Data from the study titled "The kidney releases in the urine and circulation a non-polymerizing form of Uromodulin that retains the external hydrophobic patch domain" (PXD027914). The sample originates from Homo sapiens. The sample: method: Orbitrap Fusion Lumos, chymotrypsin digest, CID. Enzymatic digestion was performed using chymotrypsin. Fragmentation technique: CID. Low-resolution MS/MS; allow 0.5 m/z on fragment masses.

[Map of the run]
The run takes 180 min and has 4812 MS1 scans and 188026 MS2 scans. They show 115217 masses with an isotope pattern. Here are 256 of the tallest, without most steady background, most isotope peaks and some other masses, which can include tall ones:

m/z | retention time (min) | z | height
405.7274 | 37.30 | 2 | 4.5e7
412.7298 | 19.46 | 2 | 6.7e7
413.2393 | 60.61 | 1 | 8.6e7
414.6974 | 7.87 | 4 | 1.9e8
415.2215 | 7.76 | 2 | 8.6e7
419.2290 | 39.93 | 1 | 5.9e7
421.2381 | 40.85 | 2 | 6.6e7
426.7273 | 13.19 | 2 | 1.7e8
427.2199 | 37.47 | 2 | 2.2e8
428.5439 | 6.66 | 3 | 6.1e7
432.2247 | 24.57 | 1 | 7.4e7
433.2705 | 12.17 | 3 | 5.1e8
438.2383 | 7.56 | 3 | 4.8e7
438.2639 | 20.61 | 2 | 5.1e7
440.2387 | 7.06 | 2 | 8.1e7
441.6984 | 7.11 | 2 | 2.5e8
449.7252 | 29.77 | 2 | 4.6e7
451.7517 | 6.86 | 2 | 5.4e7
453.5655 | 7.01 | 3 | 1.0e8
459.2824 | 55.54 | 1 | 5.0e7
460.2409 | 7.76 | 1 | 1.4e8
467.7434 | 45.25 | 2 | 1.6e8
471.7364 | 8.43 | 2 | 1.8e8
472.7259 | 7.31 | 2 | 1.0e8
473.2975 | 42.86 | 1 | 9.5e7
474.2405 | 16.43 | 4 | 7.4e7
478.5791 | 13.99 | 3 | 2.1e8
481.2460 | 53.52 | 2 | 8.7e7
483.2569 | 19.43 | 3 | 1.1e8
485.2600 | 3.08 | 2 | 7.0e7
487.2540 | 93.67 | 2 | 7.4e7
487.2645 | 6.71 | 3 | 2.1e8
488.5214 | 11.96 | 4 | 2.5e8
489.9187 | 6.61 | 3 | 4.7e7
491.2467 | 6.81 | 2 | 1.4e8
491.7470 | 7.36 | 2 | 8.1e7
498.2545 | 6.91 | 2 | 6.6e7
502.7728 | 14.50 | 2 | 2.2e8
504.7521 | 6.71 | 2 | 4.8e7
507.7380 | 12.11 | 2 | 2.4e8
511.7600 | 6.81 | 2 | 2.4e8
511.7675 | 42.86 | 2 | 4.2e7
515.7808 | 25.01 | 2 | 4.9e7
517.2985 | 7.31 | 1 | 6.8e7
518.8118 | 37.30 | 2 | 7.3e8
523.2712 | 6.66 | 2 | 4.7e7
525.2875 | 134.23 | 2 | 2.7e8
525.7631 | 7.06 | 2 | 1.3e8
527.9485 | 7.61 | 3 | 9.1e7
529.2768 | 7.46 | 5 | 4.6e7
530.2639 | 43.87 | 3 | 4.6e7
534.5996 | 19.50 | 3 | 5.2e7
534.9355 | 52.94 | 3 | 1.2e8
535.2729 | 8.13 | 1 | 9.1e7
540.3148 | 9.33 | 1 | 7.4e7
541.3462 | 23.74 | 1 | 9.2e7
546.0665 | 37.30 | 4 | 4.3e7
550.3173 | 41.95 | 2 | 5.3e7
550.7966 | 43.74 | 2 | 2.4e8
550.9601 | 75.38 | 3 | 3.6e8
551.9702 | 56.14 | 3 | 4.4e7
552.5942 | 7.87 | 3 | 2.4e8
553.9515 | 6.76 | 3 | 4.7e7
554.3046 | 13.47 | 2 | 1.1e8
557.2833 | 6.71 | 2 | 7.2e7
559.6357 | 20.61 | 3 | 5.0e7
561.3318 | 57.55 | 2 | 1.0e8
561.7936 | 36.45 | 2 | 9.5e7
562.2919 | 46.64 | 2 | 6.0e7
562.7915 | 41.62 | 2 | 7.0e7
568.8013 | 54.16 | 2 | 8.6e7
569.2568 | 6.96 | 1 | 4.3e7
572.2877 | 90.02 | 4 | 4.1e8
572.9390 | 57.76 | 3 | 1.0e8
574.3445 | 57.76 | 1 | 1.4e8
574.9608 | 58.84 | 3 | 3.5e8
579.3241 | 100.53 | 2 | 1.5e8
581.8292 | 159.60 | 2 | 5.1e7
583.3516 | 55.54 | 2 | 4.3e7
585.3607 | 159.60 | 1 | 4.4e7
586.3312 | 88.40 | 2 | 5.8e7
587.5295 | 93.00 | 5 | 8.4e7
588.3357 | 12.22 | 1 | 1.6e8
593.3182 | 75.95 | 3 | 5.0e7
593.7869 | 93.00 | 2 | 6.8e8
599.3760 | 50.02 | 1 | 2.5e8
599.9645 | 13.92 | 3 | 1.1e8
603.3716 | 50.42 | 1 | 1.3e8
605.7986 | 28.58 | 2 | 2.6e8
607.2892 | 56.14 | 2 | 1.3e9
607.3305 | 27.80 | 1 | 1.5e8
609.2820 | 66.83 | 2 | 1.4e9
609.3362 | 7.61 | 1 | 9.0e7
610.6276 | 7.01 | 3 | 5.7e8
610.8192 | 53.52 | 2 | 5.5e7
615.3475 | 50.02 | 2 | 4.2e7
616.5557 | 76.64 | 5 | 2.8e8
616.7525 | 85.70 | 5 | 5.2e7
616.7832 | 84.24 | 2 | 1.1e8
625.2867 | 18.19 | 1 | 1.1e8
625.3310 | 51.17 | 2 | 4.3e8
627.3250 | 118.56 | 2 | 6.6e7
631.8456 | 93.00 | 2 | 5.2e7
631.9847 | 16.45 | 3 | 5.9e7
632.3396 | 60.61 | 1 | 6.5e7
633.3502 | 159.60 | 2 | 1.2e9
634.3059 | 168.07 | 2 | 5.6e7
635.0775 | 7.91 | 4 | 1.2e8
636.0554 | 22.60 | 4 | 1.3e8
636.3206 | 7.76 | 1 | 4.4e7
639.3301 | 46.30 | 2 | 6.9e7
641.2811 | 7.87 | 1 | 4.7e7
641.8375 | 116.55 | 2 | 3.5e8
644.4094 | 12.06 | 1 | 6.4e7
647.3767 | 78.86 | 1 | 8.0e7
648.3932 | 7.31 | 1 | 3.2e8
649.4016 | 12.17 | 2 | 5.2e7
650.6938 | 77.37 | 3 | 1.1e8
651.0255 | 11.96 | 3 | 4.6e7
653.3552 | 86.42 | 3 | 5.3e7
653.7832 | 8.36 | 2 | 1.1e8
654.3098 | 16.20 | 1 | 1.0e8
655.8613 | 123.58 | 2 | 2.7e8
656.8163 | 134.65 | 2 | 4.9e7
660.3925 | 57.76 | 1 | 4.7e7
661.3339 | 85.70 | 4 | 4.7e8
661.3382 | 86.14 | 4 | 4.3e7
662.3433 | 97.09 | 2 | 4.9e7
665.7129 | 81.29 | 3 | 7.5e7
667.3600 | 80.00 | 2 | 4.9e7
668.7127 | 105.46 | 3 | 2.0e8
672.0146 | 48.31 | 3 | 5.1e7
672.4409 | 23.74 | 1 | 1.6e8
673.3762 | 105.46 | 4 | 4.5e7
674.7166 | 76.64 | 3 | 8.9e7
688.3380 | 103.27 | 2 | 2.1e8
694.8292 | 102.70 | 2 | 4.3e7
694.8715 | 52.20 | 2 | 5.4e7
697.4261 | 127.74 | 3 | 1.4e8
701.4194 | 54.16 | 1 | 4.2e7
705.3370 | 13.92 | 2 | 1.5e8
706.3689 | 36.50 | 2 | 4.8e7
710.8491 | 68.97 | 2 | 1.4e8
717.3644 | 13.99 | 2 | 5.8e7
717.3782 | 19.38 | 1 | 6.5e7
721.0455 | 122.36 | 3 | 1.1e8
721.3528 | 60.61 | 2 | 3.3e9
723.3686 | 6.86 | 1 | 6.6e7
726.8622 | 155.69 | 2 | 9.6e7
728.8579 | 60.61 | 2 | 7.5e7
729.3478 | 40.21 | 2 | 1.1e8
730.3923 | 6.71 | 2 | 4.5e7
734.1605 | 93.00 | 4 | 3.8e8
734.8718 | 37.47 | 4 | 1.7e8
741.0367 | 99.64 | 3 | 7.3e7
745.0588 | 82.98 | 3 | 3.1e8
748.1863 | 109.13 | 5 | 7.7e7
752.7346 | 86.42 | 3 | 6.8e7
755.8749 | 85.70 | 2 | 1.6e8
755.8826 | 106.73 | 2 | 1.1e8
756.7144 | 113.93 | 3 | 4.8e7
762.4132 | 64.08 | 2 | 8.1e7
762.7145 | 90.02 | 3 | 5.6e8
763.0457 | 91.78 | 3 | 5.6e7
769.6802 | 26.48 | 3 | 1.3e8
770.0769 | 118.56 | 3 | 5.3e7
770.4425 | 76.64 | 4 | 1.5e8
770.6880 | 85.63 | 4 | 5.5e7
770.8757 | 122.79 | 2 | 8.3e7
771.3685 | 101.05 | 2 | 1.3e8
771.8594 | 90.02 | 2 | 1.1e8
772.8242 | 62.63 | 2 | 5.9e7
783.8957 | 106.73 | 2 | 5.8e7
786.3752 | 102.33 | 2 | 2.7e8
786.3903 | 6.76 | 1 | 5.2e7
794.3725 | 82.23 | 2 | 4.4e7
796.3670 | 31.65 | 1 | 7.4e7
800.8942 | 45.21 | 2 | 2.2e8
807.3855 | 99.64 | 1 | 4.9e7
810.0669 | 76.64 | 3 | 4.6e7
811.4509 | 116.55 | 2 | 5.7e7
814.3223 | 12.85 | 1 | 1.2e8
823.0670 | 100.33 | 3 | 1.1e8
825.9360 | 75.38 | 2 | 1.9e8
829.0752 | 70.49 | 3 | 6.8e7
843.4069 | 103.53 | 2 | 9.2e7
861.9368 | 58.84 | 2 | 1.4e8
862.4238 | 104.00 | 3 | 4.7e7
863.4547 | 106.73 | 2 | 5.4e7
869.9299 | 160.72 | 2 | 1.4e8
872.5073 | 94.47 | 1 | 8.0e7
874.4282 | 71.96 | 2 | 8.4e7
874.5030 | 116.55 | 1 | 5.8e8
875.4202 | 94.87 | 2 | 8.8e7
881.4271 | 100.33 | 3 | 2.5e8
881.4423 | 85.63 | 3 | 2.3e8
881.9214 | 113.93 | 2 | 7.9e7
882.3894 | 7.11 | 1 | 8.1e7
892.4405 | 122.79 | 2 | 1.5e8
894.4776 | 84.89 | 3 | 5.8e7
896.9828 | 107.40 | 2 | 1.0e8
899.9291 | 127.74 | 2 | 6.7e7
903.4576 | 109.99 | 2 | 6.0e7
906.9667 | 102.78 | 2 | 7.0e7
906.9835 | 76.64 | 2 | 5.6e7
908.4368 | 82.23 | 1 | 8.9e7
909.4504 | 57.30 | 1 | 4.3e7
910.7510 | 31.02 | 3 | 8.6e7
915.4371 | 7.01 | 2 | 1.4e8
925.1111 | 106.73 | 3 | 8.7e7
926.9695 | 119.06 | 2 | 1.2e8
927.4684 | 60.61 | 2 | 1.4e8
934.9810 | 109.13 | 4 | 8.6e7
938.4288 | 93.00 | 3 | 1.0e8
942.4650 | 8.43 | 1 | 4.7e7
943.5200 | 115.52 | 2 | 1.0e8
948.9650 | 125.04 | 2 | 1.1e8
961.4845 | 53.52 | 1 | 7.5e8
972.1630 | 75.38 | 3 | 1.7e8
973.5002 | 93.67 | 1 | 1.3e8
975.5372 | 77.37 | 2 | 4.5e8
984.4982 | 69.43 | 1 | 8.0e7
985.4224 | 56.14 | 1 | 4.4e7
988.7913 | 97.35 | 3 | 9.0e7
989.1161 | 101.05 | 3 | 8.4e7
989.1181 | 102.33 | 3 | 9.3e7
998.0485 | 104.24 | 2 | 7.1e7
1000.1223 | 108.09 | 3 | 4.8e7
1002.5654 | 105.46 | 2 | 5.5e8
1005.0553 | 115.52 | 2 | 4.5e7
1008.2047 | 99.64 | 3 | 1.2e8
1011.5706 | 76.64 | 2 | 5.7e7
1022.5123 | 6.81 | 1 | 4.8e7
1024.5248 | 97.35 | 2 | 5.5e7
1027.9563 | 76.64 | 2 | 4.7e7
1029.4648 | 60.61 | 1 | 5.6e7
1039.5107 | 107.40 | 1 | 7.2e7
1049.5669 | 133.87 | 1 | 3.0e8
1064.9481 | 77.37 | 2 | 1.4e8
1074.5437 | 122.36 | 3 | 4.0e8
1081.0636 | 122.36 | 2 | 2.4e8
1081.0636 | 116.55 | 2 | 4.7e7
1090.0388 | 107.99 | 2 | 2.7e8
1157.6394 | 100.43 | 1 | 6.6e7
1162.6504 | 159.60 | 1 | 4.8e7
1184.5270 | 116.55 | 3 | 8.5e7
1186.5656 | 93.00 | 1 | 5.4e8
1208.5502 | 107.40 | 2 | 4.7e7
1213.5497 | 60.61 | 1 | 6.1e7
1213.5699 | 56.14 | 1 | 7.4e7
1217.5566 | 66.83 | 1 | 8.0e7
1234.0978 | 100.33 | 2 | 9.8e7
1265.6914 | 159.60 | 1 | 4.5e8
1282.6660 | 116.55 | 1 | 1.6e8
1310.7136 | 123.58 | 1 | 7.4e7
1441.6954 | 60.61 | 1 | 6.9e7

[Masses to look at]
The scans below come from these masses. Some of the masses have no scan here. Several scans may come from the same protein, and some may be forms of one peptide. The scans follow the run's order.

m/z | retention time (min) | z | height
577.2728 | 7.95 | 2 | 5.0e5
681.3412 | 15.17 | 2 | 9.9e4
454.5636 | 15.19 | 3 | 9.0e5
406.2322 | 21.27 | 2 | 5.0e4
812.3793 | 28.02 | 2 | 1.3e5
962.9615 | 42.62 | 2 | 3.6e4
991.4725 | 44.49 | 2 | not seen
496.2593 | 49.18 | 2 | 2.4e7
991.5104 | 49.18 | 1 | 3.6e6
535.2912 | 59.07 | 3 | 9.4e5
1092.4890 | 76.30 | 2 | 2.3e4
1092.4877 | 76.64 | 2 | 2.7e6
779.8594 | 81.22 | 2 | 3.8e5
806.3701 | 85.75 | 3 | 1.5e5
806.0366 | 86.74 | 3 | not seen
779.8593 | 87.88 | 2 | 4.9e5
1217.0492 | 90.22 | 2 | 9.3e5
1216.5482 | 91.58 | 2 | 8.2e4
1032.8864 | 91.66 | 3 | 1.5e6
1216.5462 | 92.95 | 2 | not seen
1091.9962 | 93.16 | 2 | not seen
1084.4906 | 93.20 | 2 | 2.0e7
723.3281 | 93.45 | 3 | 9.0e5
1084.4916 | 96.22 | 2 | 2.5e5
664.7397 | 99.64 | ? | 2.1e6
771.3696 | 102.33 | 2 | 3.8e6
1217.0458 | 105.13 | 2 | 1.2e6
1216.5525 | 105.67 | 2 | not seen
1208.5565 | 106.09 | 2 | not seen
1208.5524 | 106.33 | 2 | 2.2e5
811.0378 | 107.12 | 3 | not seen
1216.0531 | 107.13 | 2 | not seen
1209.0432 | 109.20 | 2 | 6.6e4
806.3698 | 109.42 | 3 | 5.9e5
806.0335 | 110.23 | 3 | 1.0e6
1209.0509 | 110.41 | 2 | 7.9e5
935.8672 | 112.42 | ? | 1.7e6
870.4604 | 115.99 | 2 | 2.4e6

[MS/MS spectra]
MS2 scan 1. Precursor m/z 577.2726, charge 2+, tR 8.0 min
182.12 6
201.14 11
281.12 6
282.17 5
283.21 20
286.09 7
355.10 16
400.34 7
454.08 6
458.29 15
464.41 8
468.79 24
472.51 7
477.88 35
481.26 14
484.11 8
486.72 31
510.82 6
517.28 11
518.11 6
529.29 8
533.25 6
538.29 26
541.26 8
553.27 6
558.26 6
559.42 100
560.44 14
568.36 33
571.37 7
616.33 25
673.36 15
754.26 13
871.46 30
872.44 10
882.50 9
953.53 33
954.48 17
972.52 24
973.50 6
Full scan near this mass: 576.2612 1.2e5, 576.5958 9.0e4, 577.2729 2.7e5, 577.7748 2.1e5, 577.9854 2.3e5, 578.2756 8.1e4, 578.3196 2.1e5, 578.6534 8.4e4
Ions assigned:
y1 +Y	182.12
y2 +T	283.21
y4 +PT	481.26
y5 +G	538.29
y7 +ES	754.26
y8 +K	882.50
y9 +A	953.53
b2 +AE	201.14
b4 +AK	400.34
b5 +E	529.29
b6 +S	616.33
b7 +G	673.36
b9 +PT	871.46
b10 +T	972.52
b10 2+	486.72
parent-H2O 2+	568.36
b9 isotope	872.44
b10 isotope	973.50
Proposed peptide: AEAKESGPTTY (high)

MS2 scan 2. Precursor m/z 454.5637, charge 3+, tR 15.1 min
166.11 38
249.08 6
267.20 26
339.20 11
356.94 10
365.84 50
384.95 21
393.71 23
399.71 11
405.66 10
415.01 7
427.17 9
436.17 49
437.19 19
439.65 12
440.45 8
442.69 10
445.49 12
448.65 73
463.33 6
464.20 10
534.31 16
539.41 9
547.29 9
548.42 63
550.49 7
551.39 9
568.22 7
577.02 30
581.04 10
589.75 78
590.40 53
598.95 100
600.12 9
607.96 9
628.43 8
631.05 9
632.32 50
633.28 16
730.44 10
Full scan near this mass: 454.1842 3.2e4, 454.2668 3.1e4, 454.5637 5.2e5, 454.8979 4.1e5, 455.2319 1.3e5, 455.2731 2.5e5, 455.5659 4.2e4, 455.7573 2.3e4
Ions assigned:
y1 +F	166.11
y2 +T	267.20
y6	730.44
y6 2+	365.84
y10 2+	631.05
b5	632.32
b7 2+ +HR	463.33
b9 2+ +GL	548.42
b10 2+ +T	598.95
b10 3+	399.71
y2-H2O	249.08
b9-H2O 2+	539.41
parent-H2O 3+	448.65
b5 isotope	633.28
Proposed peptide: TC[+57.0215]RVDHRGLTF (high)

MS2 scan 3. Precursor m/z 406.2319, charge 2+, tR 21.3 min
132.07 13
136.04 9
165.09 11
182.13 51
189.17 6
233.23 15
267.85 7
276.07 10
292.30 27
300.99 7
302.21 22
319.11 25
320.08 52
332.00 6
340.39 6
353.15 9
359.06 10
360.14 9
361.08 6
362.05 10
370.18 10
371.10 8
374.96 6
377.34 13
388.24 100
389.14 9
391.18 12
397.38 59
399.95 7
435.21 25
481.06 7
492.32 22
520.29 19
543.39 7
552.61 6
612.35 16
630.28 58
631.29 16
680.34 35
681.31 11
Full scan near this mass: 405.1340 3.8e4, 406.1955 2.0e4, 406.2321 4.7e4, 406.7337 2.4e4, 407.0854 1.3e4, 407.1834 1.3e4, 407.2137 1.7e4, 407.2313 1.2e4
Ions assigned:
y1 +L	132.07
y2 +T	233.23
y3 +S	320.08
y5 +VT	520.29
b2 +YK	292.30
b3 +V	391.18
b4 +T	492.32
b6 +ST	680.34
y3-H2O	302.21
parent-H2O 2+	397.38
b6 isotope	681.31
Proposed peptide: YKVTSTL (high)

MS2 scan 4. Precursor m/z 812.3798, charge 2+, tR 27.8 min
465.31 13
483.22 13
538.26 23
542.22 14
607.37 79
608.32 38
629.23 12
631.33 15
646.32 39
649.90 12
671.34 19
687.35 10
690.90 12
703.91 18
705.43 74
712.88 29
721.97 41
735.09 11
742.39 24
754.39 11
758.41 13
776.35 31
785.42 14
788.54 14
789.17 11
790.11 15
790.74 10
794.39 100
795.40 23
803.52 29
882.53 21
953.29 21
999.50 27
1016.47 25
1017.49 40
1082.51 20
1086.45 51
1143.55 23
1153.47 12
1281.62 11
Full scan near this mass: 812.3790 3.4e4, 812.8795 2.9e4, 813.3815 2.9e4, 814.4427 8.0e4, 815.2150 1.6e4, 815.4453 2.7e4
Compared with scan 1, this peptide measures about 470.21 Da heavier. Recurring here: scan 1's y5, y7 and y8. Shifted by that mass, divided by the ion's charge: scan 1's b2 to 671.34 (b6 here), b5 to 999.50 (b9 here), b6 to 1086.45 (b10 here), b7 to 1143.55 (b11 here), b10 2+ to 721.97 (b14 2+ here).
Ions assigned:
y5	538.26
y7 +ES	754.39
y8 +K	882.53
y10 +EA	1082.51
y11 +A	1153.47
y12 +Q	1281.62
y13 2+ +V	690.90
b5	542.22
b6 +E	671.34
b7 +A	742.39
b9 +KE	999.50
b10 +S	1086.45
b11 +G	1143.55
b14 2+ +PTT	721.97
parent-H2O 2+	803.52
Proposed peptide: DQVQAEAKESGPTTY (high)

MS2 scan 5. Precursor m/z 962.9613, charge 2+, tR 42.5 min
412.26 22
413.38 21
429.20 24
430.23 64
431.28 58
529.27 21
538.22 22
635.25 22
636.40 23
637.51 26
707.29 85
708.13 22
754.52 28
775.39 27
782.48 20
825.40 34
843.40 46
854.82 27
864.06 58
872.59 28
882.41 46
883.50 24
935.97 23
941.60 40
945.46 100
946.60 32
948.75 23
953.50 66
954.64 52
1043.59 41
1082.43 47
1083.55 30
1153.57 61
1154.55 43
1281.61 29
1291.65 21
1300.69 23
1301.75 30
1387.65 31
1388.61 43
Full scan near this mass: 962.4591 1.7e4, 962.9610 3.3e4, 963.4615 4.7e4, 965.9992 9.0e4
Relative to scan 4, this peptide measures about 301.16 Da heavier. Shared peaks include that scan's y5, y8, y10, y11 and y12. Shifted by that mass, divided by the ion's charge: scan 4's b5 to 843.40 (b8 here), b7 to 1043.59 (b10 here), b9 to 1300.69 (b12 here), b10 to 1387.65 (b13 here), b14 2+ to 872.59 (b17 2+ here).
Ions assigned:
y5	538.22
y8 +KES	882.41
y9 +A	953.50
y10 +E	1082.43
y11 +A	1153.57
y12 +Q	1281.61
b8	843.40
b10 +EA	1043.59
b12 +KE	1300.69
b13 +S	1387.65
b17 2+	872.59
b8-H2O	825.40
b7-H2O or y7	754.52
y8 isotope	883.50
y10 isotope	1083.55
y11 isotope	1154.55
Proposed peptide: VTTDQVQAEAKESGPTTY (high)

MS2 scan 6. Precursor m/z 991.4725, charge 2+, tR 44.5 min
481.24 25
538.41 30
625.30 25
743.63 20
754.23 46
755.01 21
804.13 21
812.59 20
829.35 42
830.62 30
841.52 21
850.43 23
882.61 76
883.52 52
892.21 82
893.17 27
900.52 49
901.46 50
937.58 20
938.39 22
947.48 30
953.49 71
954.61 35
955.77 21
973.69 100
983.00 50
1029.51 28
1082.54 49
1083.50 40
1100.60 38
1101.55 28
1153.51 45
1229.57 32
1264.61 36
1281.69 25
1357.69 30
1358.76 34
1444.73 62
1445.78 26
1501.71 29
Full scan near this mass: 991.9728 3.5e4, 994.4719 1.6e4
Relative to scan 5, this peptide measures about 57.02 Da heavier. Recurring here: that scan's y5, y9, y10, y11 and y12. Moved by the same mass: scan 5's b8 to 900.52 (b9 here), b10 to 1100.60 (b11 here), b12 to 1357.69 (b13 here), b13 to 1444.73 (b14 here).
Ions assigned:
y4	481.24
y5 +G	538.41
y6 +S	625.30
y7 +E	754.23
y9 +AK	953.49
y10 +E	1082.54
y11 +A	1153.51
y12 +Q	1281.69
y15 2+ +DQV	812.59
b8	829.35
b9 +A	900.52
b10 +E	1029.51
b11 +A	1100.60
b13 +KE	1357.69
b14 +S	1444.73
b15 +G	1501.71
b17 2+ +PT	850.43
y9 isotope	954.61
y10 isotope	1083.50
b11 isotope	1101.55
b14 isotope	1445.78
Proposed peptide: GVTTDQVQAEAKESGPTTY (high)

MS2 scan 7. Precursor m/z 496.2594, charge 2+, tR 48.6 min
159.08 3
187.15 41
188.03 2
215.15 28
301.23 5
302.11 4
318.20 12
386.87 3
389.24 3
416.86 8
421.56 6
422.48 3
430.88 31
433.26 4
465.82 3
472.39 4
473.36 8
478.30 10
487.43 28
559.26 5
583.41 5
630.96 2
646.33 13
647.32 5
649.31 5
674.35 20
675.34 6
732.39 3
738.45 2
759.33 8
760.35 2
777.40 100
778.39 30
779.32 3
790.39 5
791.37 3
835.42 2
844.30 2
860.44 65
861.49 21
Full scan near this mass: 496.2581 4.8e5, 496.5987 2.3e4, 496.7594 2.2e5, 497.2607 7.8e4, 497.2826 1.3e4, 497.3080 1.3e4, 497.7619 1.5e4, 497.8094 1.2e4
Ions assigned:
y2 +WL	318.20
y3 +D	433.26
y5 +ES	649.31
y6 +K	777.40
y6 2+	389.24
b2 +TI	215.15
b4 +KE	472.39
b5 +S	559.26
b6 +D	674.35
b7 +W	860.44
b7 2+	430.88
y6-H2O	759.33
a2	187.15
a6	646.33
parent-H2O 2+	487.43
imm(W)	159.08
b6 isotope	675.34
y6 isotope	778.39
b7 isotope	861.49
Proposed peptide: TIKESDWL (high)

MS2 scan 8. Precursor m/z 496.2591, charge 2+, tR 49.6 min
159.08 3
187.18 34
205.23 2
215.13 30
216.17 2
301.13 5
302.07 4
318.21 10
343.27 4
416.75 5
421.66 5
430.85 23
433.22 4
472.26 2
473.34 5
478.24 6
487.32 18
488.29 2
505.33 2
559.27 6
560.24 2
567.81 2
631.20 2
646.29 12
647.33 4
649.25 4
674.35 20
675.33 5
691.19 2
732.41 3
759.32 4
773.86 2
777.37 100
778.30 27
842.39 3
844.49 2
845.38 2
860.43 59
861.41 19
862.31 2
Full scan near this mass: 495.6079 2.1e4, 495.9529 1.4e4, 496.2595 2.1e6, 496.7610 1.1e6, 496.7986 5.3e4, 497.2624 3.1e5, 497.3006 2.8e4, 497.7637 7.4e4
Same precursor as scan 7. The peaks in common include that scan's b5, b6, b7, b7 2+, y2, y3, y5 and y6.
Ions assigned:
y2 +WL	318.21
y3 +D	433.22
y5 +ES	649.25
y6 +K	777.37
b2 +TI	215.13
b3 +K	343.27
b4 +E	472.26
b5 +S	559.27
b6 +D	674.35
b7 +W	860.43
b7 2+	430.85
y2-NH3	301.13
y6-H2O	759.32
b7-H2O	842.39
a2	187.18
a6	646.29
parent-H2O 2+	487.32
imm(W)	159.08
b5 isotope	560.24
b6 isotope	675.33
y6 isotope	778.30
b7 isotope	861.41
Proposed peptide: TIKESDWL (high)

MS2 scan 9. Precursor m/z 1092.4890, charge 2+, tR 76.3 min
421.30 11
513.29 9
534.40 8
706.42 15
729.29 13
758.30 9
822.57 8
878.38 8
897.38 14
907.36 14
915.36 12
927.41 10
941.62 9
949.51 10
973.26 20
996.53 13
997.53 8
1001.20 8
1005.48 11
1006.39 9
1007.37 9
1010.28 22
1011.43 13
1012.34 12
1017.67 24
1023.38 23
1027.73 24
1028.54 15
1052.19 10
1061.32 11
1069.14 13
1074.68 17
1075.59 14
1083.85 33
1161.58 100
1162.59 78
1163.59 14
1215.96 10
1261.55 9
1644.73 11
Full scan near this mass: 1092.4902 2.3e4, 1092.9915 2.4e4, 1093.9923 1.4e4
Ions assigned:
y3 +RVF	421.30
y4 +I	534.40
y6 +TA	706.42
y8 +QD	949.51
y10 +PD	1161.58
b9	1023.38
b5-NH3	513.29
b8-NH3	907.36
b9-H2O	1005.48
parent-H2O 2+	1083.85
y10 isotope	1162.59
Proposed peptide: QQN[+0.9840]ASSM[+15.9949]C[+57.0215]VPDQDTAIRVF (low) or QQ[+0.9840]NASSM[+15.9949]C[+57.0215]VPDQDTAIRVF (very low)
Positional isomers that this scan does not fully resolve.

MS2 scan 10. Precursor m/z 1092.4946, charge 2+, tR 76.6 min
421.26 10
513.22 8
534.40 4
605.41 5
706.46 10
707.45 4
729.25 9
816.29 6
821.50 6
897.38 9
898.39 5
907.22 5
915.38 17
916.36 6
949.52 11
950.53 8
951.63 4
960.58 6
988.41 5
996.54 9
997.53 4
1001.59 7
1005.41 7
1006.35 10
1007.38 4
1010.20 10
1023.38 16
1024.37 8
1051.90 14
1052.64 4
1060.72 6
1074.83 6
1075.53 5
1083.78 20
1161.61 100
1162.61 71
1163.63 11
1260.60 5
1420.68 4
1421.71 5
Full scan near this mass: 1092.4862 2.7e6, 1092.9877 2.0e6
Ions assigned:
y3 +RVF	421.26
y4 +I	534.40
y5 +A	605.41
y6 +T	706.46
y7 +D	821.50
y8 +Q	949.52
y10 +PD	1161.61
y11 +V	1260.60
y12 +C[+57.0215]	1420.68
b9	1023.38
b18 2+	1010.20
b5-NH3	513.22
b9-H2O	1005.41
b9-NH3	1006.35
parent-H2O 2+	1083.78
y6 isotope	707.45
y8 isotope	950.53
b9-NH3 isotope	1007.38
b9 isotope	1024.37
y10 isotope	1162.61
Proposed peptide: QQN[+0.9840]ASSM[+15.9949]C[+57.0215]VPDQDTAIRVF (low) or QQ[+0.9840]NASSM[+15.9949]C[+57.0215]VPDQDTAIRVF (very low) or Q[+0.9840]QNASSM[+15.9949]C[+57.0215]VPDQDTAIRVF (very low)
Positional isomers that this scan does not fully resolve.

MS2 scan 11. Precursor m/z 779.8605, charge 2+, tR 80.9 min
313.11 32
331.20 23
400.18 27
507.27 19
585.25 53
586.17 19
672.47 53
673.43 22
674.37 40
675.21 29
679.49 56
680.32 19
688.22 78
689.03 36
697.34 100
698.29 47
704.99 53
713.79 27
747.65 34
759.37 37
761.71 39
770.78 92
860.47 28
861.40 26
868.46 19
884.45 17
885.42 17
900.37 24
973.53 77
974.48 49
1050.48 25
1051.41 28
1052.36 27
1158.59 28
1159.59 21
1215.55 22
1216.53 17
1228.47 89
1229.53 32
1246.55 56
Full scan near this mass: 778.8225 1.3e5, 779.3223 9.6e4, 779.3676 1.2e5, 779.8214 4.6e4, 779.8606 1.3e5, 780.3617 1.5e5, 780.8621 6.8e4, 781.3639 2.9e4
Compared with scan 7, the neutral mass is about 567.20 Da heavier. Shared peaks include that scan's b6 and b7. Moved by the same mass: scan 7's y2 to 885.42 (y7 here), y5 to 1216.53 (y10 here).
Ions assigned:
y2 +M[+15.9949]F	313.11
y3 +S	400.18
y7	885.42
y10 +ESD	1216.53
b6	674.37
b7 +W	860.47
b8 +L	973.53
b11 +GES	1246.55
b12 2+ +M[+15.9949]	697.34
parent-H2O 2+	770.78
b8 isotope	974.48
Proposed peptide: TIKESDWLGESM[+15.9949]F (low) or TIKESDWLGQ[+0.9840]SM[+15.9949]F (very low)
The evidence is split between these peptides.

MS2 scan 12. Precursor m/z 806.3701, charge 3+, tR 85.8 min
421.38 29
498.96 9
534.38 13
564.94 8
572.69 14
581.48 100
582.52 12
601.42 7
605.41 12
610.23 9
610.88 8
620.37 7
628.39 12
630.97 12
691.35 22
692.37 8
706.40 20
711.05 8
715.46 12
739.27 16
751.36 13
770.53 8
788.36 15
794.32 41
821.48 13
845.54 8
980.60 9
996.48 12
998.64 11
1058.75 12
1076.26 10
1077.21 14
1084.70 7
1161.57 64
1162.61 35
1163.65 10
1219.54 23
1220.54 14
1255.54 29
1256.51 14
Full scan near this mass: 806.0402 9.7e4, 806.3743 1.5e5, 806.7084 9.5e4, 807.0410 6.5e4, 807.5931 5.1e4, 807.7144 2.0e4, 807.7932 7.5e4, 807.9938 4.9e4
Ions assigned:
y3 +RVF	421.38
y4 +I	534.38
y5 +A	605.41
y6 +T	706.40
y7 +D	821.48
y10 +PDQ	1161.57
y10 2+	581.48
y11 2+ +V	630.97
y12 2+ +C[+57.0215]	711.05
y19 2+	1084.70
b5	620.37
b6 +A	691.35
b9 +SSM	996.48
b9 2+	498.96
b11 +C[+57.0215]V	1255.54
b11 2+	628.39
b18 2+	998.64
b6 isotope	692.37
y10 isotope	1162.61
b11 isotope	1256.51
Proposed peptide: TFQ[+0.9840]QNASSMC[+57.0215]VPDQDTAIRVF at M+1 (fairly high)

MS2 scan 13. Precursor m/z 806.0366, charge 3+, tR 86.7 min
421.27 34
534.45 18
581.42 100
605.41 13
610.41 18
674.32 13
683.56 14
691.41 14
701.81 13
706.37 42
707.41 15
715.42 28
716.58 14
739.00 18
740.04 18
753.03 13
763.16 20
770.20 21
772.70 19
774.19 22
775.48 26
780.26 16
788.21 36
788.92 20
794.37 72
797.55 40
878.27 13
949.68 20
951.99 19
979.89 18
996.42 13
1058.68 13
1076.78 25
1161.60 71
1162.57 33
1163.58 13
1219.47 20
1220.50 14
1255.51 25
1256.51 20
Ions assigned:
y3 +RVF	421.27
y4 +I	534.45
y5 +A	605.41
y6 +T	706.37
y10	1161.60
y10 2+	581.42
b6	691.41
b9 +SSM	996.42
b11 +C[+57.0215]V	1255.51
b19 2+	1076.78
y12-H2O 2+	701.81
b6-NH3	674.32
y6 isotope	707.41
y10 isotope	1162.57
b11 isotope	1256.51
Proposed peptide: TFQQN[+0.9840]ASSMC[+57.0215]VPDQDTAIRVF (very low) or TFQ[+0.9840]QNASSMC[+57.0215]VPDQDTAIRVF (very low) or TFQQ[+0.9840]NASSMC[+57.0215]VPDQDTAIRVF (very low)
Positional isomers that this scan does not fully resolve.

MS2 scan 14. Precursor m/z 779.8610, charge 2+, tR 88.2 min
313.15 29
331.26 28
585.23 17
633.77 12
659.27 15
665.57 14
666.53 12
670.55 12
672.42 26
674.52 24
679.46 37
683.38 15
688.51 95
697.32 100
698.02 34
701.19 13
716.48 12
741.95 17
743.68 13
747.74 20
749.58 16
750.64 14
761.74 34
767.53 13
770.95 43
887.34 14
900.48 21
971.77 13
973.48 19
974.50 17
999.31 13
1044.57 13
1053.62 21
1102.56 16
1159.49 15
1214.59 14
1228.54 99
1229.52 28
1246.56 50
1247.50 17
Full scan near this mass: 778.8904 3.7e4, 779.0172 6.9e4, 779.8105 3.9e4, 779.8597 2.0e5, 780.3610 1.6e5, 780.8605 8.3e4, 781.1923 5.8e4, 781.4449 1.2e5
Ions assigned:
y2 +FF	313.15
y6	659.27
y8 +LD	887.34
y11 +PPM[+15.9949]	1228.54
b3 +KTT	331.26
b6 +PPM[+15.9949]	672.42
b8 +LD	900.48
b10 +SD	1102.56
b11 +G	1159.49
b12 +S	1246.56
b13 2+ +F	697.32
b7-H2O	767.53
parent-H2O 2+	770.95
b12 isotope	1247.50
Proposed peptide: KTTPPM[+15.9949]LDSDGSFF (fairly high)

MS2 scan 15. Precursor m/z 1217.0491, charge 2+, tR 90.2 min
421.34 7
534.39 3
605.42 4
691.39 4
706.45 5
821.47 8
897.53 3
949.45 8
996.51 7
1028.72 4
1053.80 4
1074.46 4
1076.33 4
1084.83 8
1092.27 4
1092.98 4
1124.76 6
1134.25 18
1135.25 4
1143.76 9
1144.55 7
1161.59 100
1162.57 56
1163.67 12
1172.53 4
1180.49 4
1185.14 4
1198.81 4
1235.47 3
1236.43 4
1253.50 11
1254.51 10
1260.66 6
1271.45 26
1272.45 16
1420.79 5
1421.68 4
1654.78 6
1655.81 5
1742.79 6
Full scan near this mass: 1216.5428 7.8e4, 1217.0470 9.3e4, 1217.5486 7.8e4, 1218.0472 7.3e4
Ions assigned:
y3 +RVF	421.34
y4 +I	534.39
y5 +A	605.42
y6 +T	706.45
y7 +D	821.47
y8 +Q	949.45
y10 +PD	1161.59
y11 +V	1260.66
y12 +C[+57.0215]	1420.79
y14 +SM[+15.9949]	1654.78
y18 2+	1028.72
y19 2+ +Q	1092.98
b6	691.39
b10	1172.53
b11 +V	1271.45
b19 2+	1084.83
b20 2+ +V	1134.25
b11-H2O	1253.50
y10 isotope	1162.57
b11 isotope	1272.45
y12 isotope	1421.68
y14 isotope	1655.81
Proposed peptide: TFQQN[+0.9840]ASSM[+15.9949]C[+57.0215]VPDQDTAIRVF at M+1 (fairly high)

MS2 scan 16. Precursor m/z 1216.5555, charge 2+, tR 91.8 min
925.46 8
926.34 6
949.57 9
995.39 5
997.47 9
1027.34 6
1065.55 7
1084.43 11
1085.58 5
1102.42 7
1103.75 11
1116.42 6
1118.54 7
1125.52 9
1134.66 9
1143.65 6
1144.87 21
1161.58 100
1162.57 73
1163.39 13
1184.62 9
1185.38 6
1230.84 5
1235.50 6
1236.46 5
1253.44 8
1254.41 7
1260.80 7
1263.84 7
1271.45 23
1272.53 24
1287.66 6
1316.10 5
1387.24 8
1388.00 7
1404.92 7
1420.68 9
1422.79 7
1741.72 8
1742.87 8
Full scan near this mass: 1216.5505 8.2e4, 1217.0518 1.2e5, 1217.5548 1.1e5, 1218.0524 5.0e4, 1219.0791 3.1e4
Ions assigned:
y8	949.57
y10 +PD	1161.58
y12 +C[+57.0215]V	1420.68
y15 +SSM[+15.9949]	1741.72
b11	1271.45
b19 2+	1084.43
y10-H2O	1143.65
b9-NH3	995.39
b11-H2O	1253.44
y10 isotope	1162.57
y15 isotope	1742.87
Proposed peptide: TFQQN[+0.9840]ASSM[+15.9949]C[+57.0215]VPDQDTAIRVF (low) or TFQ[+0.9840]QNASSM[+15.9949]C[+57.0215]VPDQDTAIRVF (very low) or TFQQ[+0.9840]NASSM[+15.9949]C[+57.0215]VPDQDTAIRVF (very low)
Positional isomers that this scan does not fully resolve.

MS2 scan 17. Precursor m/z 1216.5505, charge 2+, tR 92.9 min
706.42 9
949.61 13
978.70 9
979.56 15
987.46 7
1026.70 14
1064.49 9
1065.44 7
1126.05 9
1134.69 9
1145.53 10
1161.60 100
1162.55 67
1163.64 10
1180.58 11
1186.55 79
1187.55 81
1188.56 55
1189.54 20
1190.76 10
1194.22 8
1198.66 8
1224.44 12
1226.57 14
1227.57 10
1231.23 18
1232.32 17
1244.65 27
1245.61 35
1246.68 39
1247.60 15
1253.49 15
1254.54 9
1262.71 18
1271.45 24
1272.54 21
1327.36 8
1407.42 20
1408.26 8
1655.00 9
Ions assigned:
y6	706.42
y8 +QD	949.61
y9 +D	1064.49
y10 +P	1161.60
y14	1655.00
b11	1271.45
b11-H2O	1253.49
y9 isotope	1065.44
y10 isotope	1162.55
b11 isotope	1272.54
Proposed peptide: TFQQN[+0.9840]ASSM[+15.9949]C[+57.0215]VPDQDTAIRVF (low) or TFQQ[+0.9840]NASSM[+15.9949]C[+57.0215]VPDQDTAIRVF (very low) or TFQ[+0.9840]QNASSM[+15.9949]C[+57.0215]VPDQDTAIRVF (very low)
Positional isomers that this scan does not fully resolve.

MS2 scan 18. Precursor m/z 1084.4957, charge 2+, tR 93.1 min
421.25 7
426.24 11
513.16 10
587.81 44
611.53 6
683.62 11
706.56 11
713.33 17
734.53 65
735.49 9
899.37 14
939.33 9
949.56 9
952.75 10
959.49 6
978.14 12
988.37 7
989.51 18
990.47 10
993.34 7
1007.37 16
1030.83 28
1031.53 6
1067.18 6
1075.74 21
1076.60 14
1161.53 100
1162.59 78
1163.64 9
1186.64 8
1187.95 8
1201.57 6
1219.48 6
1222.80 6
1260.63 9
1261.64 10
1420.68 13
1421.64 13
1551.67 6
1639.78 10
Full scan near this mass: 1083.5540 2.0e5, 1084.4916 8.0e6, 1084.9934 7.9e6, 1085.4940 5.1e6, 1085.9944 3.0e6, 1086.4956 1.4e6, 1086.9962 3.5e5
Ions assigned:
y3 +RVF	421.25
y6 +TAI	706.56
y8 +QD	949.56
y10 +PD	1161.53
y11 +V	1260.63
y12 +C[+57.0215]	1420.68
y13 +M	1551.67
y16 2+ +ASS	899.37
b9	1007.37
b11 +PD	1219.48
b4-NH3	426.24
b5-NH3	513.16
b9-H2O	989.51
b11-H2O	1201.57
parent-H2O 2+	1075.74
b9-H2O isotope	990.47
y10 isotope	1162.59
y12 isotope	1421.64
Proposed peptide: QQN[+0.9840]ASSMC[+57.0215]VPDQDTAIRVF (low) or QQ[+0.9840]NASSMC[+57.0215]VPDQDTAIRVF (low) or Q[+0.9840]QNASSMC[+57.0215]VPDQDTAIRVF (very low)
Positional isomers that this scan does not fully resolve.

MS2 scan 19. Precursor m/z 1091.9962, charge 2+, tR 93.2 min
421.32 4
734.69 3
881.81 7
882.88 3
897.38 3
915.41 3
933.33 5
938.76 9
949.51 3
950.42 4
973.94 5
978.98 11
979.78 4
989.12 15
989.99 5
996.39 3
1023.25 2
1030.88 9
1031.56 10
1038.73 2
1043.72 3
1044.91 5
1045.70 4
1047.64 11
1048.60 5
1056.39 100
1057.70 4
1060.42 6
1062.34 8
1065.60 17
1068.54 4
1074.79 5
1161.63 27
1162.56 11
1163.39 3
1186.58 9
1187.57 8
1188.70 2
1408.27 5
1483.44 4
Ions assigned:
y3 +RVF	421.32
y8	949.51
y10 +PD	1161.63
y9-NH3	1047.64
y9-NH3 isotope	1048.60
y10 isotope	1162.56
Proposed peptide: QQNASSM[+15.9949]C[+57.0215]VPDQDTAIRVF (low)

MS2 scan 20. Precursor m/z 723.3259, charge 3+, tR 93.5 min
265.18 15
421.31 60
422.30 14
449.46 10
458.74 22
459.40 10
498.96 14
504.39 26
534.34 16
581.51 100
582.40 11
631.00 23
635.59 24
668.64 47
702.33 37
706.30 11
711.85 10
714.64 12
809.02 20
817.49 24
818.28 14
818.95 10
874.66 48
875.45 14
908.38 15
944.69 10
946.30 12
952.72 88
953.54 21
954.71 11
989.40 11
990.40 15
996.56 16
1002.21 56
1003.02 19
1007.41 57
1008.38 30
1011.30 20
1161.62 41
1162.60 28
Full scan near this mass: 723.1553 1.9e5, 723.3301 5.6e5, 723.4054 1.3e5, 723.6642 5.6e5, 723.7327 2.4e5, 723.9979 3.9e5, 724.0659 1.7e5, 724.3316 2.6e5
Ions assigned:
y2 +VF	265.18
y3 +R	421.31
y4 +I	534.34
y10	1161.62
y10 2+	581.51
y11 2+ +V	631.00
b8	908.38
b9 +V	1007.41
b9 2+	504.39
b16 2+	874.66
b17 2+ +R	952.72
b18 2+ +V	1002.21
b9-H2O	989.40
b9-NH3	990.40
b15-H2O 2+	809.02
y3 isotope	422.30
b9 isotope	1008.38
y10 isotope	1162.60
Proposed peptide: QQN[+0.9840]ASSMC[+57.0215]VPDQDTAIRVF (very low) or Q[+0.9840]QNASSMC[+57.0215]VPDQDTAIRVF (very low) or QQ[+0.9840]NASSMC[+57.0215]VPDQDTAIRVF (very low)
Positional isomers that this scan does not fully resolve.

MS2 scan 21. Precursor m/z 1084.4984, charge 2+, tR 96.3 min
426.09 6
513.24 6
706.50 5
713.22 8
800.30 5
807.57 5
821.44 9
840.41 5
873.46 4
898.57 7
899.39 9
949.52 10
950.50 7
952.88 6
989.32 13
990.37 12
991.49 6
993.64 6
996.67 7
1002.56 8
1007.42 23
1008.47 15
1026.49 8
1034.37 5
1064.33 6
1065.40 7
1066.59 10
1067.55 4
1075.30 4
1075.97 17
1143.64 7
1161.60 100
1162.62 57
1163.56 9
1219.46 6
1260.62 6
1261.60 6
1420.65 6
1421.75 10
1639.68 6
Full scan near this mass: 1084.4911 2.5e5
Ions assigned:
y6	706.50
y7 +D	821.44
y8 +Q	949.52
y10 +PD	1161.60
y11 +V	1260.62
y12 +C[+57.0215]	1420.65
y16 2+	899.39
b9	1007.42
b11 +PD	1219.46
y10-H2O	1143.64
b4-NH3	426.09
b5-NH3	513.24
b9-H2O	989.32
y8 isotope	950.50
b9 isotope	1008.47
y10 isotope	1162.62
Proposed peptide: QQN[+0.9840]ASSMC[+57.0215]VPDQDTAIRVF (low) or QQ[+0.9840]NASSMC[+57.0215]VPDQDTAIRVF (very low)
Positional isomers that this scan does not fully resolve.

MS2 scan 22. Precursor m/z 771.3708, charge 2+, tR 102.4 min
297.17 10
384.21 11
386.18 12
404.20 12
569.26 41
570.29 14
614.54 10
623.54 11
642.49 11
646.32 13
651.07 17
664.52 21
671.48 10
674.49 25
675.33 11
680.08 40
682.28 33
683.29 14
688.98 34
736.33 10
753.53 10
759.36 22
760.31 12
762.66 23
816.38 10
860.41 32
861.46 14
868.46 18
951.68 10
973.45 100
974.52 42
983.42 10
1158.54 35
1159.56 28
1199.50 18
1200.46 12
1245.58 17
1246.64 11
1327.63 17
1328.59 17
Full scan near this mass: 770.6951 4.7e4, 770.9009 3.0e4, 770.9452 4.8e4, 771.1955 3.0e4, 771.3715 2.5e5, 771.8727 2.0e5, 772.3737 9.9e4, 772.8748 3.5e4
Relative to scan 7, the neutral mass is about 550.22 Da heavier. Recurring here: that scan's b7. Shifted by that mass, divided by the ion's charge: that scan's y2 to 868.46 (y7 here), y3 to 983.42 (y8 here), y5 to 1199.50 (y10 here), y6 to 1327.63 (y11 here), y6 2+ to 664.52 (y11 2+ here).
Ions assigned:
y2 +MF	297.17
y3 +S	384.21
y5 +GQ	569.26
y6 +L	682.28
y7 +W	868.46
y8 +D	983.42
y10 +ES	1199.50
y11 +K	1327.63
y11 2+	664.52
b7	860.41
b8 +L	973.45
b10 +GQ	1158.54
b11 +S	1245.58
b11 2+	623.54
b12 2+ +M	688.98
a6	646.32
parent-H2O 2+	762.66
y5 isotope	570.29
y6 isotope	683.29
b7 isotope	861.46
b8 isotope	974.52
b10 isotope	1159.56
y10 isotope	1200.46
b11 isotope	1246.64
y11 isotope	1328.59
Proposed peptide: TIKESDWLGQSMF (high)

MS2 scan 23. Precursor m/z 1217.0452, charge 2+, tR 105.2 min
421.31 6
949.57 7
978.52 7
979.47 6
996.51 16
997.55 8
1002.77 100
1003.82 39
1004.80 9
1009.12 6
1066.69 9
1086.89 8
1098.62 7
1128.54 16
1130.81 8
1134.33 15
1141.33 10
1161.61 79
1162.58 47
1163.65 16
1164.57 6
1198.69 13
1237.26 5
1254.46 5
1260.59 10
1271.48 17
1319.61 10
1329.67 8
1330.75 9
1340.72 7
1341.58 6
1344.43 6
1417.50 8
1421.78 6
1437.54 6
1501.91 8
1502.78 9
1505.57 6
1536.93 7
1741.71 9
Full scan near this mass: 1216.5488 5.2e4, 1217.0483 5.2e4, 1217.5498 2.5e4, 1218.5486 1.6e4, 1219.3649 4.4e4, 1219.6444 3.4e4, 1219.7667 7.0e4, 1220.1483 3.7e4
Ions assigned:
y3 +RVF	421.31
y8	949.57
y10 +PD	1161.61
y11 +V	1260.59
y15	1741.71
b11	1271.48
b20 2+	1134.33
b11-NH3	1254.46
y10 isotope	1162.58
Proposed peptide: TFQQN[+0.9840]ASSM[+15.9949]C[+57.0215]VPDQDTAIRVF at M+1 (fairly high)

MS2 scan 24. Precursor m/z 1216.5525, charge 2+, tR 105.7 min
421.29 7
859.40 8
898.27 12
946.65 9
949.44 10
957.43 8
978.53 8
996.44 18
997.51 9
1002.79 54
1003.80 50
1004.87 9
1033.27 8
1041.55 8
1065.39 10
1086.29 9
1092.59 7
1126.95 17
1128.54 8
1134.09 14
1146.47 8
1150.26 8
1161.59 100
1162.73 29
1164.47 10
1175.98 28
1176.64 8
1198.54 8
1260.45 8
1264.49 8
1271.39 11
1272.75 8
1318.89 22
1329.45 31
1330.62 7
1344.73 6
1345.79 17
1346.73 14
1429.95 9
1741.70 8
Ions assigned:
y3 +RVF	421.29
y8	949.44
y10 +PD	1161.59
y11 +V	1260.45
y15	1741.70
y19 2+	1092.59
b11	1271.39
b20 2+	1134.09
y10 isotope	1162.73
Proposed peptide: TFQQN[+0.9840]ASSM[+15.9949]C[+57.0215]VPDQDTAIRVF (low) or TFQQ[+0.9840]NASSM[+15.9949]C[+57.0215]VPDQDTAIRVF (very low) or TFQ[+0.9840]QNASSM[+15.9949]C[+57.0215]VPDQDTAIRVF (very low)
Positional isomers that this scan does not fully resolve.

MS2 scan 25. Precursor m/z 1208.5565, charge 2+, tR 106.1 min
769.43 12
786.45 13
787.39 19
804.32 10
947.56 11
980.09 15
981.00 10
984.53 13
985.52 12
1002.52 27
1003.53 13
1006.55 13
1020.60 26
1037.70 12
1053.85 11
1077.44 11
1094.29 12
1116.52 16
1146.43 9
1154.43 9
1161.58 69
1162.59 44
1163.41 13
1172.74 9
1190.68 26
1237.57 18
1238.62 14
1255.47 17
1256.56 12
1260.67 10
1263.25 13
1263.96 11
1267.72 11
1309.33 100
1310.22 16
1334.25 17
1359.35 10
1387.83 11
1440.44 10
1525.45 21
Ions assigned:
y10	1161.58
y11 +V	1260.67
y18 2+	1020.60
b11	1255.47
b11-H2O	1237.57
y10 isotope	1162.59
b11-H2O isotope	1238.62
b11 isotope	1256.56
Proposed peptide: TFQQN[+0.9840]ASSMC[+57.0215]VPDQDTAIRVF (low) or TFQQ[+0.9840]NASSMC[+57.0215]VPDQDTAIRVF (very low) or TFQ[+0.9840]QNASSMC[+57.0215]VPDQDTAIRVF (very low)
Positional isomers that this scan does not fully resolve.

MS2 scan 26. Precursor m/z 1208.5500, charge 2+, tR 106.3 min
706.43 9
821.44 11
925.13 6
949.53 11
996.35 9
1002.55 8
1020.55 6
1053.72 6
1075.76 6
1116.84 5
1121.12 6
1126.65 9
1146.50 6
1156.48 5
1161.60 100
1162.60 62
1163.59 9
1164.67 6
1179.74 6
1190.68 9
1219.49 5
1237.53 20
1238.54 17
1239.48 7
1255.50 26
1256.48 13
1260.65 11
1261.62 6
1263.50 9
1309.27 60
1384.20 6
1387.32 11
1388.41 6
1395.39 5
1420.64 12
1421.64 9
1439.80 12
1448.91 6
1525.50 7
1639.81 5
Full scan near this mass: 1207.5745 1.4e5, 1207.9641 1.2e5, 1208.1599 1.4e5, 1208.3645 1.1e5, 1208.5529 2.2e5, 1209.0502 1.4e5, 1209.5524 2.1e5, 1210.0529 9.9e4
Ions assigned:
y6	706.43
y7 +D	821.44
y8 +Q	949.53
y10 +PD	1161.60
y11 +V	1260.65
y12 +C[+57.0215]	1420.64
y18 2+	1020.55
b9	996.35
b10 +C[+57.0215]	1156.48
b11 +V	1255.50
b11-H2O	1237.53
y10 isotope	1162.60
b11-H2O isotope	1238.54
b11 isotope	1256.48
y11 isotope	1261.62
y12 isotope	1421.64
Proposed peptide: TFQQN[+0.9840]ASSMC[+57.0215]VPDQDTAIRVF (low) or TFQQ[+0.9840]NASSMC[+57.0215]VPDQDTAIRVF (very low) or TFQ[+0.9840]QNASSMC[+57.0215]VPDQDTAIRVF (very low)
Positional isomers that this scan does not fully resolve.

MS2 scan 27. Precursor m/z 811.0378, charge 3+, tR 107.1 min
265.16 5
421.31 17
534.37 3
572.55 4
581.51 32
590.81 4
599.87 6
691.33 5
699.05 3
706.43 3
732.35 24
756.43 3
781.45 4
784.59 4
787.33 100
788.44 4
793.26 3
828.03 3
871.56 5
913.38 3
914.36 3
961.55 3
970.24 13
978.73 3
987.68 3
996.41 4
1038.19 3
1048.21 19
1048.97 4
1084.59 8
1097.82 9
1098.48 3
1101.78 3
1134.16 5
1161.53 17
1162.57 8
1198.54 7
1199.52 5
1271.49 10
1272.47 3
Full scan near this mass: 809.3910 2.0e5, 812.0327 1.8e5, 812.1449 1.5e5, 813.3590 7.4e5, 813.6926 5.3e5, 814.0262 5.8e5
Ions assigned:
y2 +VF	265.16
y3 +R	421.31
y4 +I	534.37
y6 +TA	706.43
y10	1161.53
y10 2+	581.51
y13 2+ +M[+15.9949]C[+57.0215]V	784.59
y14 2+ +S	828.03
y15 2+ +S	871.56
y10 isotope	1162.57
Proposed peptide: TFQQNASSM[+15.9949]C[+57.0215]VPDQDTAIRVF (fairly high)

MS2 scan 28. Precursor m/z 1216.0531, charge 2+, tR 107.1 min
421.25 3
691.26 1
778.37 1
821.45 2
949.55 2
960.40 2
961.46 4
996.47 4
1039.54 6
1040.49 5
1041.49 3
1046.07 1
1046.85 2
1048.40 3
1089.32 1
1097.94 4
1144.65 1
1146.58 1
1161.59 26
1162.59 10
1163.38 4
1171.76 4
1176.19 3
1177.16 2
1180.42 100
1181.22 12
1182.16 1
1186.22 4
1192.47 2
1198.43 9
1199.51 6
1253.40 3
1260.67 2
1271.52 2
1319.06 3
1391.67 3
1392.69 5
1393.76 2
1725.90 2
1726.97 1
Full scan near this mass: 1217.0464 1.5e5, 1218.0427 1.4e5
Ions assigned:
y3 +RVF	421.25
y7	821.45
y8 +Q	949.55
y10 +PD	1161.59
b10	1171.76
b15	1725.90
b11-NH3	1253.40
y10 isotope	1162.59
b15 isotope	1726.97
Proposed peptide: TFQQNASSM[+15.9949]C[+57.0215]VPDQDTAIRVF (fairly high)

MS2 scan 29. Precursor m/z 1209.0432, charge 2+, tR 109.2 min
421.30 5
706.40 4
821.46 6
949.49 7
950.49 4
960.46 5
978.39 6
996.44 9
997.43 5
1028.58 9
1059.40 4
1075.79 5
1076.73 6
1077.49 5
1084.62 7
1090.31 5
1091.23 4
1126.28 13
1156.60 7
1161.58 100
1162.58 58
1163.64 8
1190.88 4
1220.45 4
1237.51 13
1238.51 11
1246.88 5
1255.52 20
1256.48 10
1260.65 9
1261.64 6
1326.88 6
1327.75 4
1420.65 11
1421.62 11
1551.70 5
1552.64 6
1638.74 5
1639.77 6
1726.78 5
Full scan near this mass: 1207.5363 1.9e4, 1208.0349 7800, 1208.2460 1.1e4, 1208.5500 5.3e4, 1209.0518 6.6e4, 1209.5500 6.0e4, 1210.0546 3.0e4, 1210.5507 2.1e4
Ions assigned:
y3 +RVF	421.30
y6 +TAI	706.40
y7 +D	821.46
y8 +Q[+0.9840]	950.49
y10 +PD	1162.58
y12 +C[+57.0215]V	1421.62
y13 +M	1552.64
y14 +S	1639.77
y15 +S	1726.78
b9	996.44
b10 +C[+57.0215]	1156.60
b11 +V	1255.52
b9-H2O	978.39
b11-H2O	1237.51
b9 isotope	997.43
y10 isotope	1163.64
b11 isotope	1256.48
Proposed peptide: TFQQN[+0.9840]ASSMC[+57.0215]VPDQ[+0.9840]DTAIRVF (low) or TFQQ[+0.9840]NASSMC[+57.0215]VPDQ[+0.9840]DTAIRVF (very low) or TFQ[+0.9840]QNASSMC[+57.0215]VPDQ[+0.9840]DTAIRVF (very low)
Positional isomers that this scan does not fully resolve.

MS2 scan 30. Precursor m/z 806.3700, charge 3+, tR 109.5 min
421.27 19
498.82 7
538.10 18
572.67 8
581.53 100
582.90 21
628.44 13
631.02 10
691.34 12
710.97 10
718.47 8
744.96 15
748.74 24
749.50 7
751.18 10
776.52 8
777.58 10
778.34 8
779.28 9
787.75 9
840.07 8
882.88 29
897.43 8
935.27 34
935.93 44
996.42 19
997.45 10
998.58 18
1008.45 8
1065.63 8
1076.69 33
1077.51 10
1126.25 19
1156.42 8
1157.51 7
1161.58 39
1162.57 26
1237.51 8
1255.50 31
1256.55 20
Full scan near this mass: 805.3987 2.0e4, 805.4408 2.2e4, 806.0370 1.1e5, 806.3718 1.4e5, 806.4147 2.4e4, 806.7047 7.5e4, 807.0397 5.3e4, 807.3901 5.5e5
Ions assigned:
y3 +RVF	421.27
y10	1161.58
y10 2+	581.53
y11 2+ +V	631.02
y12 2+ +C[+57.0215]	710.97
y13 2+ +M	776.52
b6	691.34
b9 +SSM	996.42
b9 2+	498.82
b10 +C[+57.0215]	1156.42
b11 +V	1255.50
b11 2+	628.44
b18 2+	998.58
b19 2+ +R	1076.69
b20 2+ +V	1126.25
b11-H2O	1237.51
b16-H2O 2+	897.43
b9 isotope	997.45
b10 isotope	1157.51
y10 isotope	1162.57
b11 isotope	1256.55
Proposed peptide: TFQ[+0.9840]QNASSMC[+57.0215]VPDQDTAIRVF at M+1 (fairly high)

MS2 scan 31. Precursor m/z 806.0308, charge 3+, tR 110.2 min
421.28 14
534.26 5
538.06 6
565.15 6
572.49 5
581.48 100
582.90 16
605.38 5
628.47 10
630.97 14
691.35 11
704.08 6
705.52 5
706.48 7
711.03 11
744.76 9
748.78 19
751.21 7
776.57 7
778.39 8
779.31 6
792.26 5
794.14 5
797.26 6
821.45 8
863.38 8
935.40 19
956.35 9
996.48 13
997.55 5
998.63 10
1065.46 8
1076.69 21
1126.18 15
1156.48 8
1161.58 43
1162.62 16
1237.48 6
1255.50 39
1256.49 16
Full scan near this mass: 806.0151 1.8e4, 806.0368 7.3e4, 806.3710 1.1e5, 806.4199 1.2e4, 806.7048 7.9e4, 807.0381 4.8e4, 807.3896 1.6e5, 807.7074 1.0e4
Against scan 27, the neutral mass is about 15.02 Da lighter. Recurring here: that scan's y3, y4, y6, y10 and y10 2+.
Ions assigned:
y3 +RVF	421.28
y4 +I	534.26
y5 +A	605.38
y6 +T	706.48
y7 +D	821.45
y10 +PDQ	1161.58
y10 2+	581.48
y11 2+ +V	630.97
y12 2+ +C[+57.0215]	711.03
y13 2+ +M	776.57
y15 2+ +SS	863.38
y17 2+ +N[+0.9840]A	956.35
b6	691.35
b7 +S	778.39
b9 +SM	996.48
b10 +C[+57.0215]	1156.48
b11 +V	1255.50
b11 2+	628.47
b18 2+	998.63
b19 2+ +R	1076.69
b20 2+ +V	1126.18
y10-H2O 2+	572.49
b11-H2O	1237.48
b9 isotope	997.55
y10 isotope	1162.62
b11 isotope	1256.49
Proposed peptide: TFQQN[+0.9840]ASSMC[+57.0215]VPDQDTAIRVF (low) or TFQ[+0.9840]QNASSMC[+57.0215]VPDQDTAIRVF (very low) or TFQQ[+0.9840]NASSMC[+57.0215]VPDQDTAIRVF (very low)
Positional isomers that this scan does not fully resolve.

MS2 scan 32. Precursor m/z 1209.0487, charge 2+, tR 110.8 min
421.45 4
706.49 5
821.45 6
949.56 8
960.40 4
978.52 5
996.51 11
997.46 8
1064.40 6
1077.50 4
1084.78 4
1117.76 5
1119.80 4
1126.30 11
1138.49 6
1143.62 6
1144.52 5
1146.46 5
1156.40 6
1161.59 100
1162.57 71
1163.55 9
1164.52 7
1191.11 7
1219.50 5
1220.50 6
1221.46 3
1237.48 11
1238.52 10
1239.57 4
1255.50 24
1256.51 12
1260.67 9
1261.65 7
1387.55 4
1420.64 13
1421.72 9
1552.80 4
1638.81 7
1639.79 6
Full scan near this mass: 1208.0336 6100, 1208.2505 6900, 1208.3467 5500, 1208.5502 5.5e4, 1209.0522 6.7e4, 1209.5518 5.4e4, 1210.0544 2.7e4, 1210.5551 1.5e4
Ions assigned:
y3 +RVF	421.45
y6 +TAI	706.49
y7 +D	821.45
y8 +Q	949.56
y9 +D	1064.40
y10 +P	1161.59
y11 +V	1260.67
y12 +C[+57.0215]	1420.64
y14 +SM	1638.81
y19 2+	1084.78
b9	996.51
b10 +C[+57.0215]	1156.40
b11 +V	1255.50
b20 2+	1126.30
y10-H2O	1143.62
b9-H2O	978.52
b10-H2O	1138.49
b11-H2O	1237.48
b9 isotope	997.46
y10 isotope	1162.57
b11 isotope	1256.51
y11 isotope	1261.65
y12 isotope	1421.72
y14 isotope	1639.79
Proposed peptide: TFQQN[+0.9840]ASSMC[+57.0215]VPDQDTAIRVF at M+1 (fairly high)

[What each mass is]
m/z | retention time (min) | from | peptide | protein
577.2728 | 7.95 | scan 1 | AEAKESGPTTY | IGHM (or a close relative)
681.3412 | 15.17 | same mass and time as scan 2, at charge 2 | TC[+57.0215]RVDHRGLTF | IGHM (or a close relative)
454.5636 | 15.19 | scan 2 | TC[+57.0215]RVDHRGLTF | IGHM (or a close relative)
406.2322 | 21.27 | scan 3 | YKVTSTL | IGHM (or a close relative)
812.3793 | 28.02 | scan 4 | DQVQAEAKESGPTTY | IGHM (or a close relative)
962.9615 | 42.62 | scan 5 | VTTDQVQAEAKESGPTTY | IGHM (or a close relative)
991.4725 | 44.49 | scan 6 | GVTTDQVQAEAKESGPTTY | IGHM (or a close relative)
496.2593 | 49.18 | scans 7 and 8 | TIKESDWL | IGHM (or a close relative)
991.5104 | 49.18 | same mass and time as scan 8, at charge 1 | TIKESDWL | IGHM (or a close relative)
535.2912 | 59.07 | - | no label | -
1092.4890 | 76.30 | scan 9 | QQN[+0.9840]ASSM[+15.9949]C[+57.0215]VPDQDTAIRVF (uncertain) | IGHM (or a close relative), if the peptide is right
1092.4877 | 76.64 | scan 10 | QQN[+0.9840]ASSM[+15.9949]C[+57.0215]VPDQDTAIRVF (site uncertain) | IGHM (or a close relative)
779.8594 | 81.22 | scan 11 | TIKESDWLGESM[+15.9949]F (uncertain) | Immunoglobulin mu heavy chain (P0DOX6), if the peptide is right
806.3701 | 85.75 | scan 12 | TFQ[+0.9840]QNASSMC[+57.0215]VPDQDTAIRVF at M+1 | IGHM (or a close relative)
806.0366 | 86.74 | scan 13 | TFQQN[+0.9840]ASSMC[+57.0215]VPDQDTAIRVF (site uncertain) | IGHM (or a close relative)
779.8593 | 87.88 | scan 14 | KTTPPM[+15.9949]LDSDGSFF | IGHG2
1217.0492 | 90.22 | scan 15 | TFQQN[+0.9840]ASSM[+15.9949]C[+57.0215]VPDQDTAIRVF at M+1 | IGHM (or a close relative)
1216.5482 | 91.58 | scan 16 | TFQQN[+0.9840]ASSM[+15.9949]C[+57.0215]VPDQDTAIRVF (site uncertain) | IGHM (or a close relative)
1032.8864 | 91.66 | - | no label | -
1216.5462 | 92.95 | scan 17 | TFQQN[+0.9840]ASSM[+15.9949]C[+57.0215]VPDQDTAIRVF (site uncertain) | IGHM (or a close relative)
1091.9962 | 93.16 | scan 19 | QQNASSM[+15.9949]C[+57.0215]VPDQDTAIRVF (uncertain) | IGHM (or a close relative), if the peptide is right
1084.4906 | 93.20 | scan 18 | QQN[+0.9840]ASSMC[+57.0215]VPDQDTAIRVF (site uncertain) | IGHM (or a close relative)
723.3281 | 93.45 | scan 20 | QQN[+0.9840]ASSMC[+57.0215]VPDQDTAIRVF (site uncertain) | IGHM (or a close relative)
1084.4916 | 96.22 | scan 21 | QQN[+0.9840]ASSMC[+57.0215]VPDQDTAIRVF (only a guess) | IGHM (or a close relative), if the peptide is right
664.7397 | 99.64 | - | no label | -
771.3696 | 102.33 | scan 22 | TIKESDWLGQSMF | IGHM
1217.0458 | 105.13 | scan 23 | TFQQN[+0.9840]ASSM[+15.9949]C[+57.0215]VPDQDTAIRVF at M+1 | IGHM (or a close relative)
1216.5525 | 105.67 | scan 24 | TFQQN[+0.9840]ASSM[+15.9949]C[+57.0215]VPDQDTAIRVF (site uncertain) | IGHM (or a close relative)
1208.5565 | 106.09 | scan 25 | TFQQN[+0.9840]ASSMC[+57.0215]VPDQDTAIRVF (only a guess) | IGHM (or a close relative), if the peptide is right
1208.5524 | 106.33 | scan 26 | TFQQN[+0.9840]ASSMC[+57.0215]VPDQDTAIRVF (site uncertain) | IGHM (or a close relative)
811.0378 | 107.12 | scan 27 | TFQQNASSM[+15.9949]C[+57.0215]VPDQDTAIRVF | IGHM (or a close relative)
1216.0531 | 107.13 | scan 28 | TFQQNASSM[+15.9949]C[+57.0215]VPDQDTAIRVF | IGHM (or a close relative)
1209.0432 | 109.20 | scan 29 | TFQQN[+0.9840]ASSMC[+57.0215]VPDQ[+0.9840]DTAIRVF (site uncertain) | IGHM (or a close relative)
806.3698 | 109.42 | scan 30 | TFQ[+0.9840]QNASSMC[+57.0215]VPDQDTAIRVF at M+1 | IGHM (or a close relative)
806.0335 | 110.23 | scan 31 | TFQQN[+0.9840]ASSMC[+57.0215]VPDQDTAIRVF (site uncertain) | IGHM (or a close relative)
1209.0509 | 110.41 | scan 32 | TFQQN[+0.9840]ASSMC[+57.0215]VPDQDTAIRVF at M+1 | IGHM (or a close relative)
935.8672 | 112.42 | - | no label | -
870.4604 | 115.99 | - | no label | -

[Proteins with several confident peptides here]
- Scans 1, 2, 3, 4, 5, 6, 7, 8, 10, 12, 13, 15, 16, 17, 18, 20, 22, 23, 24, 26, 27, 28, 29, 30, 31 and 32: 10 peptides of Immunoglobulin heavy constant mu (IGHM, P01871). These scans cover residues 158-225 of its 474 residues. 9 of the peptides could also come from a close relative. Scans 9, 19, 21 and 25 may belong here too.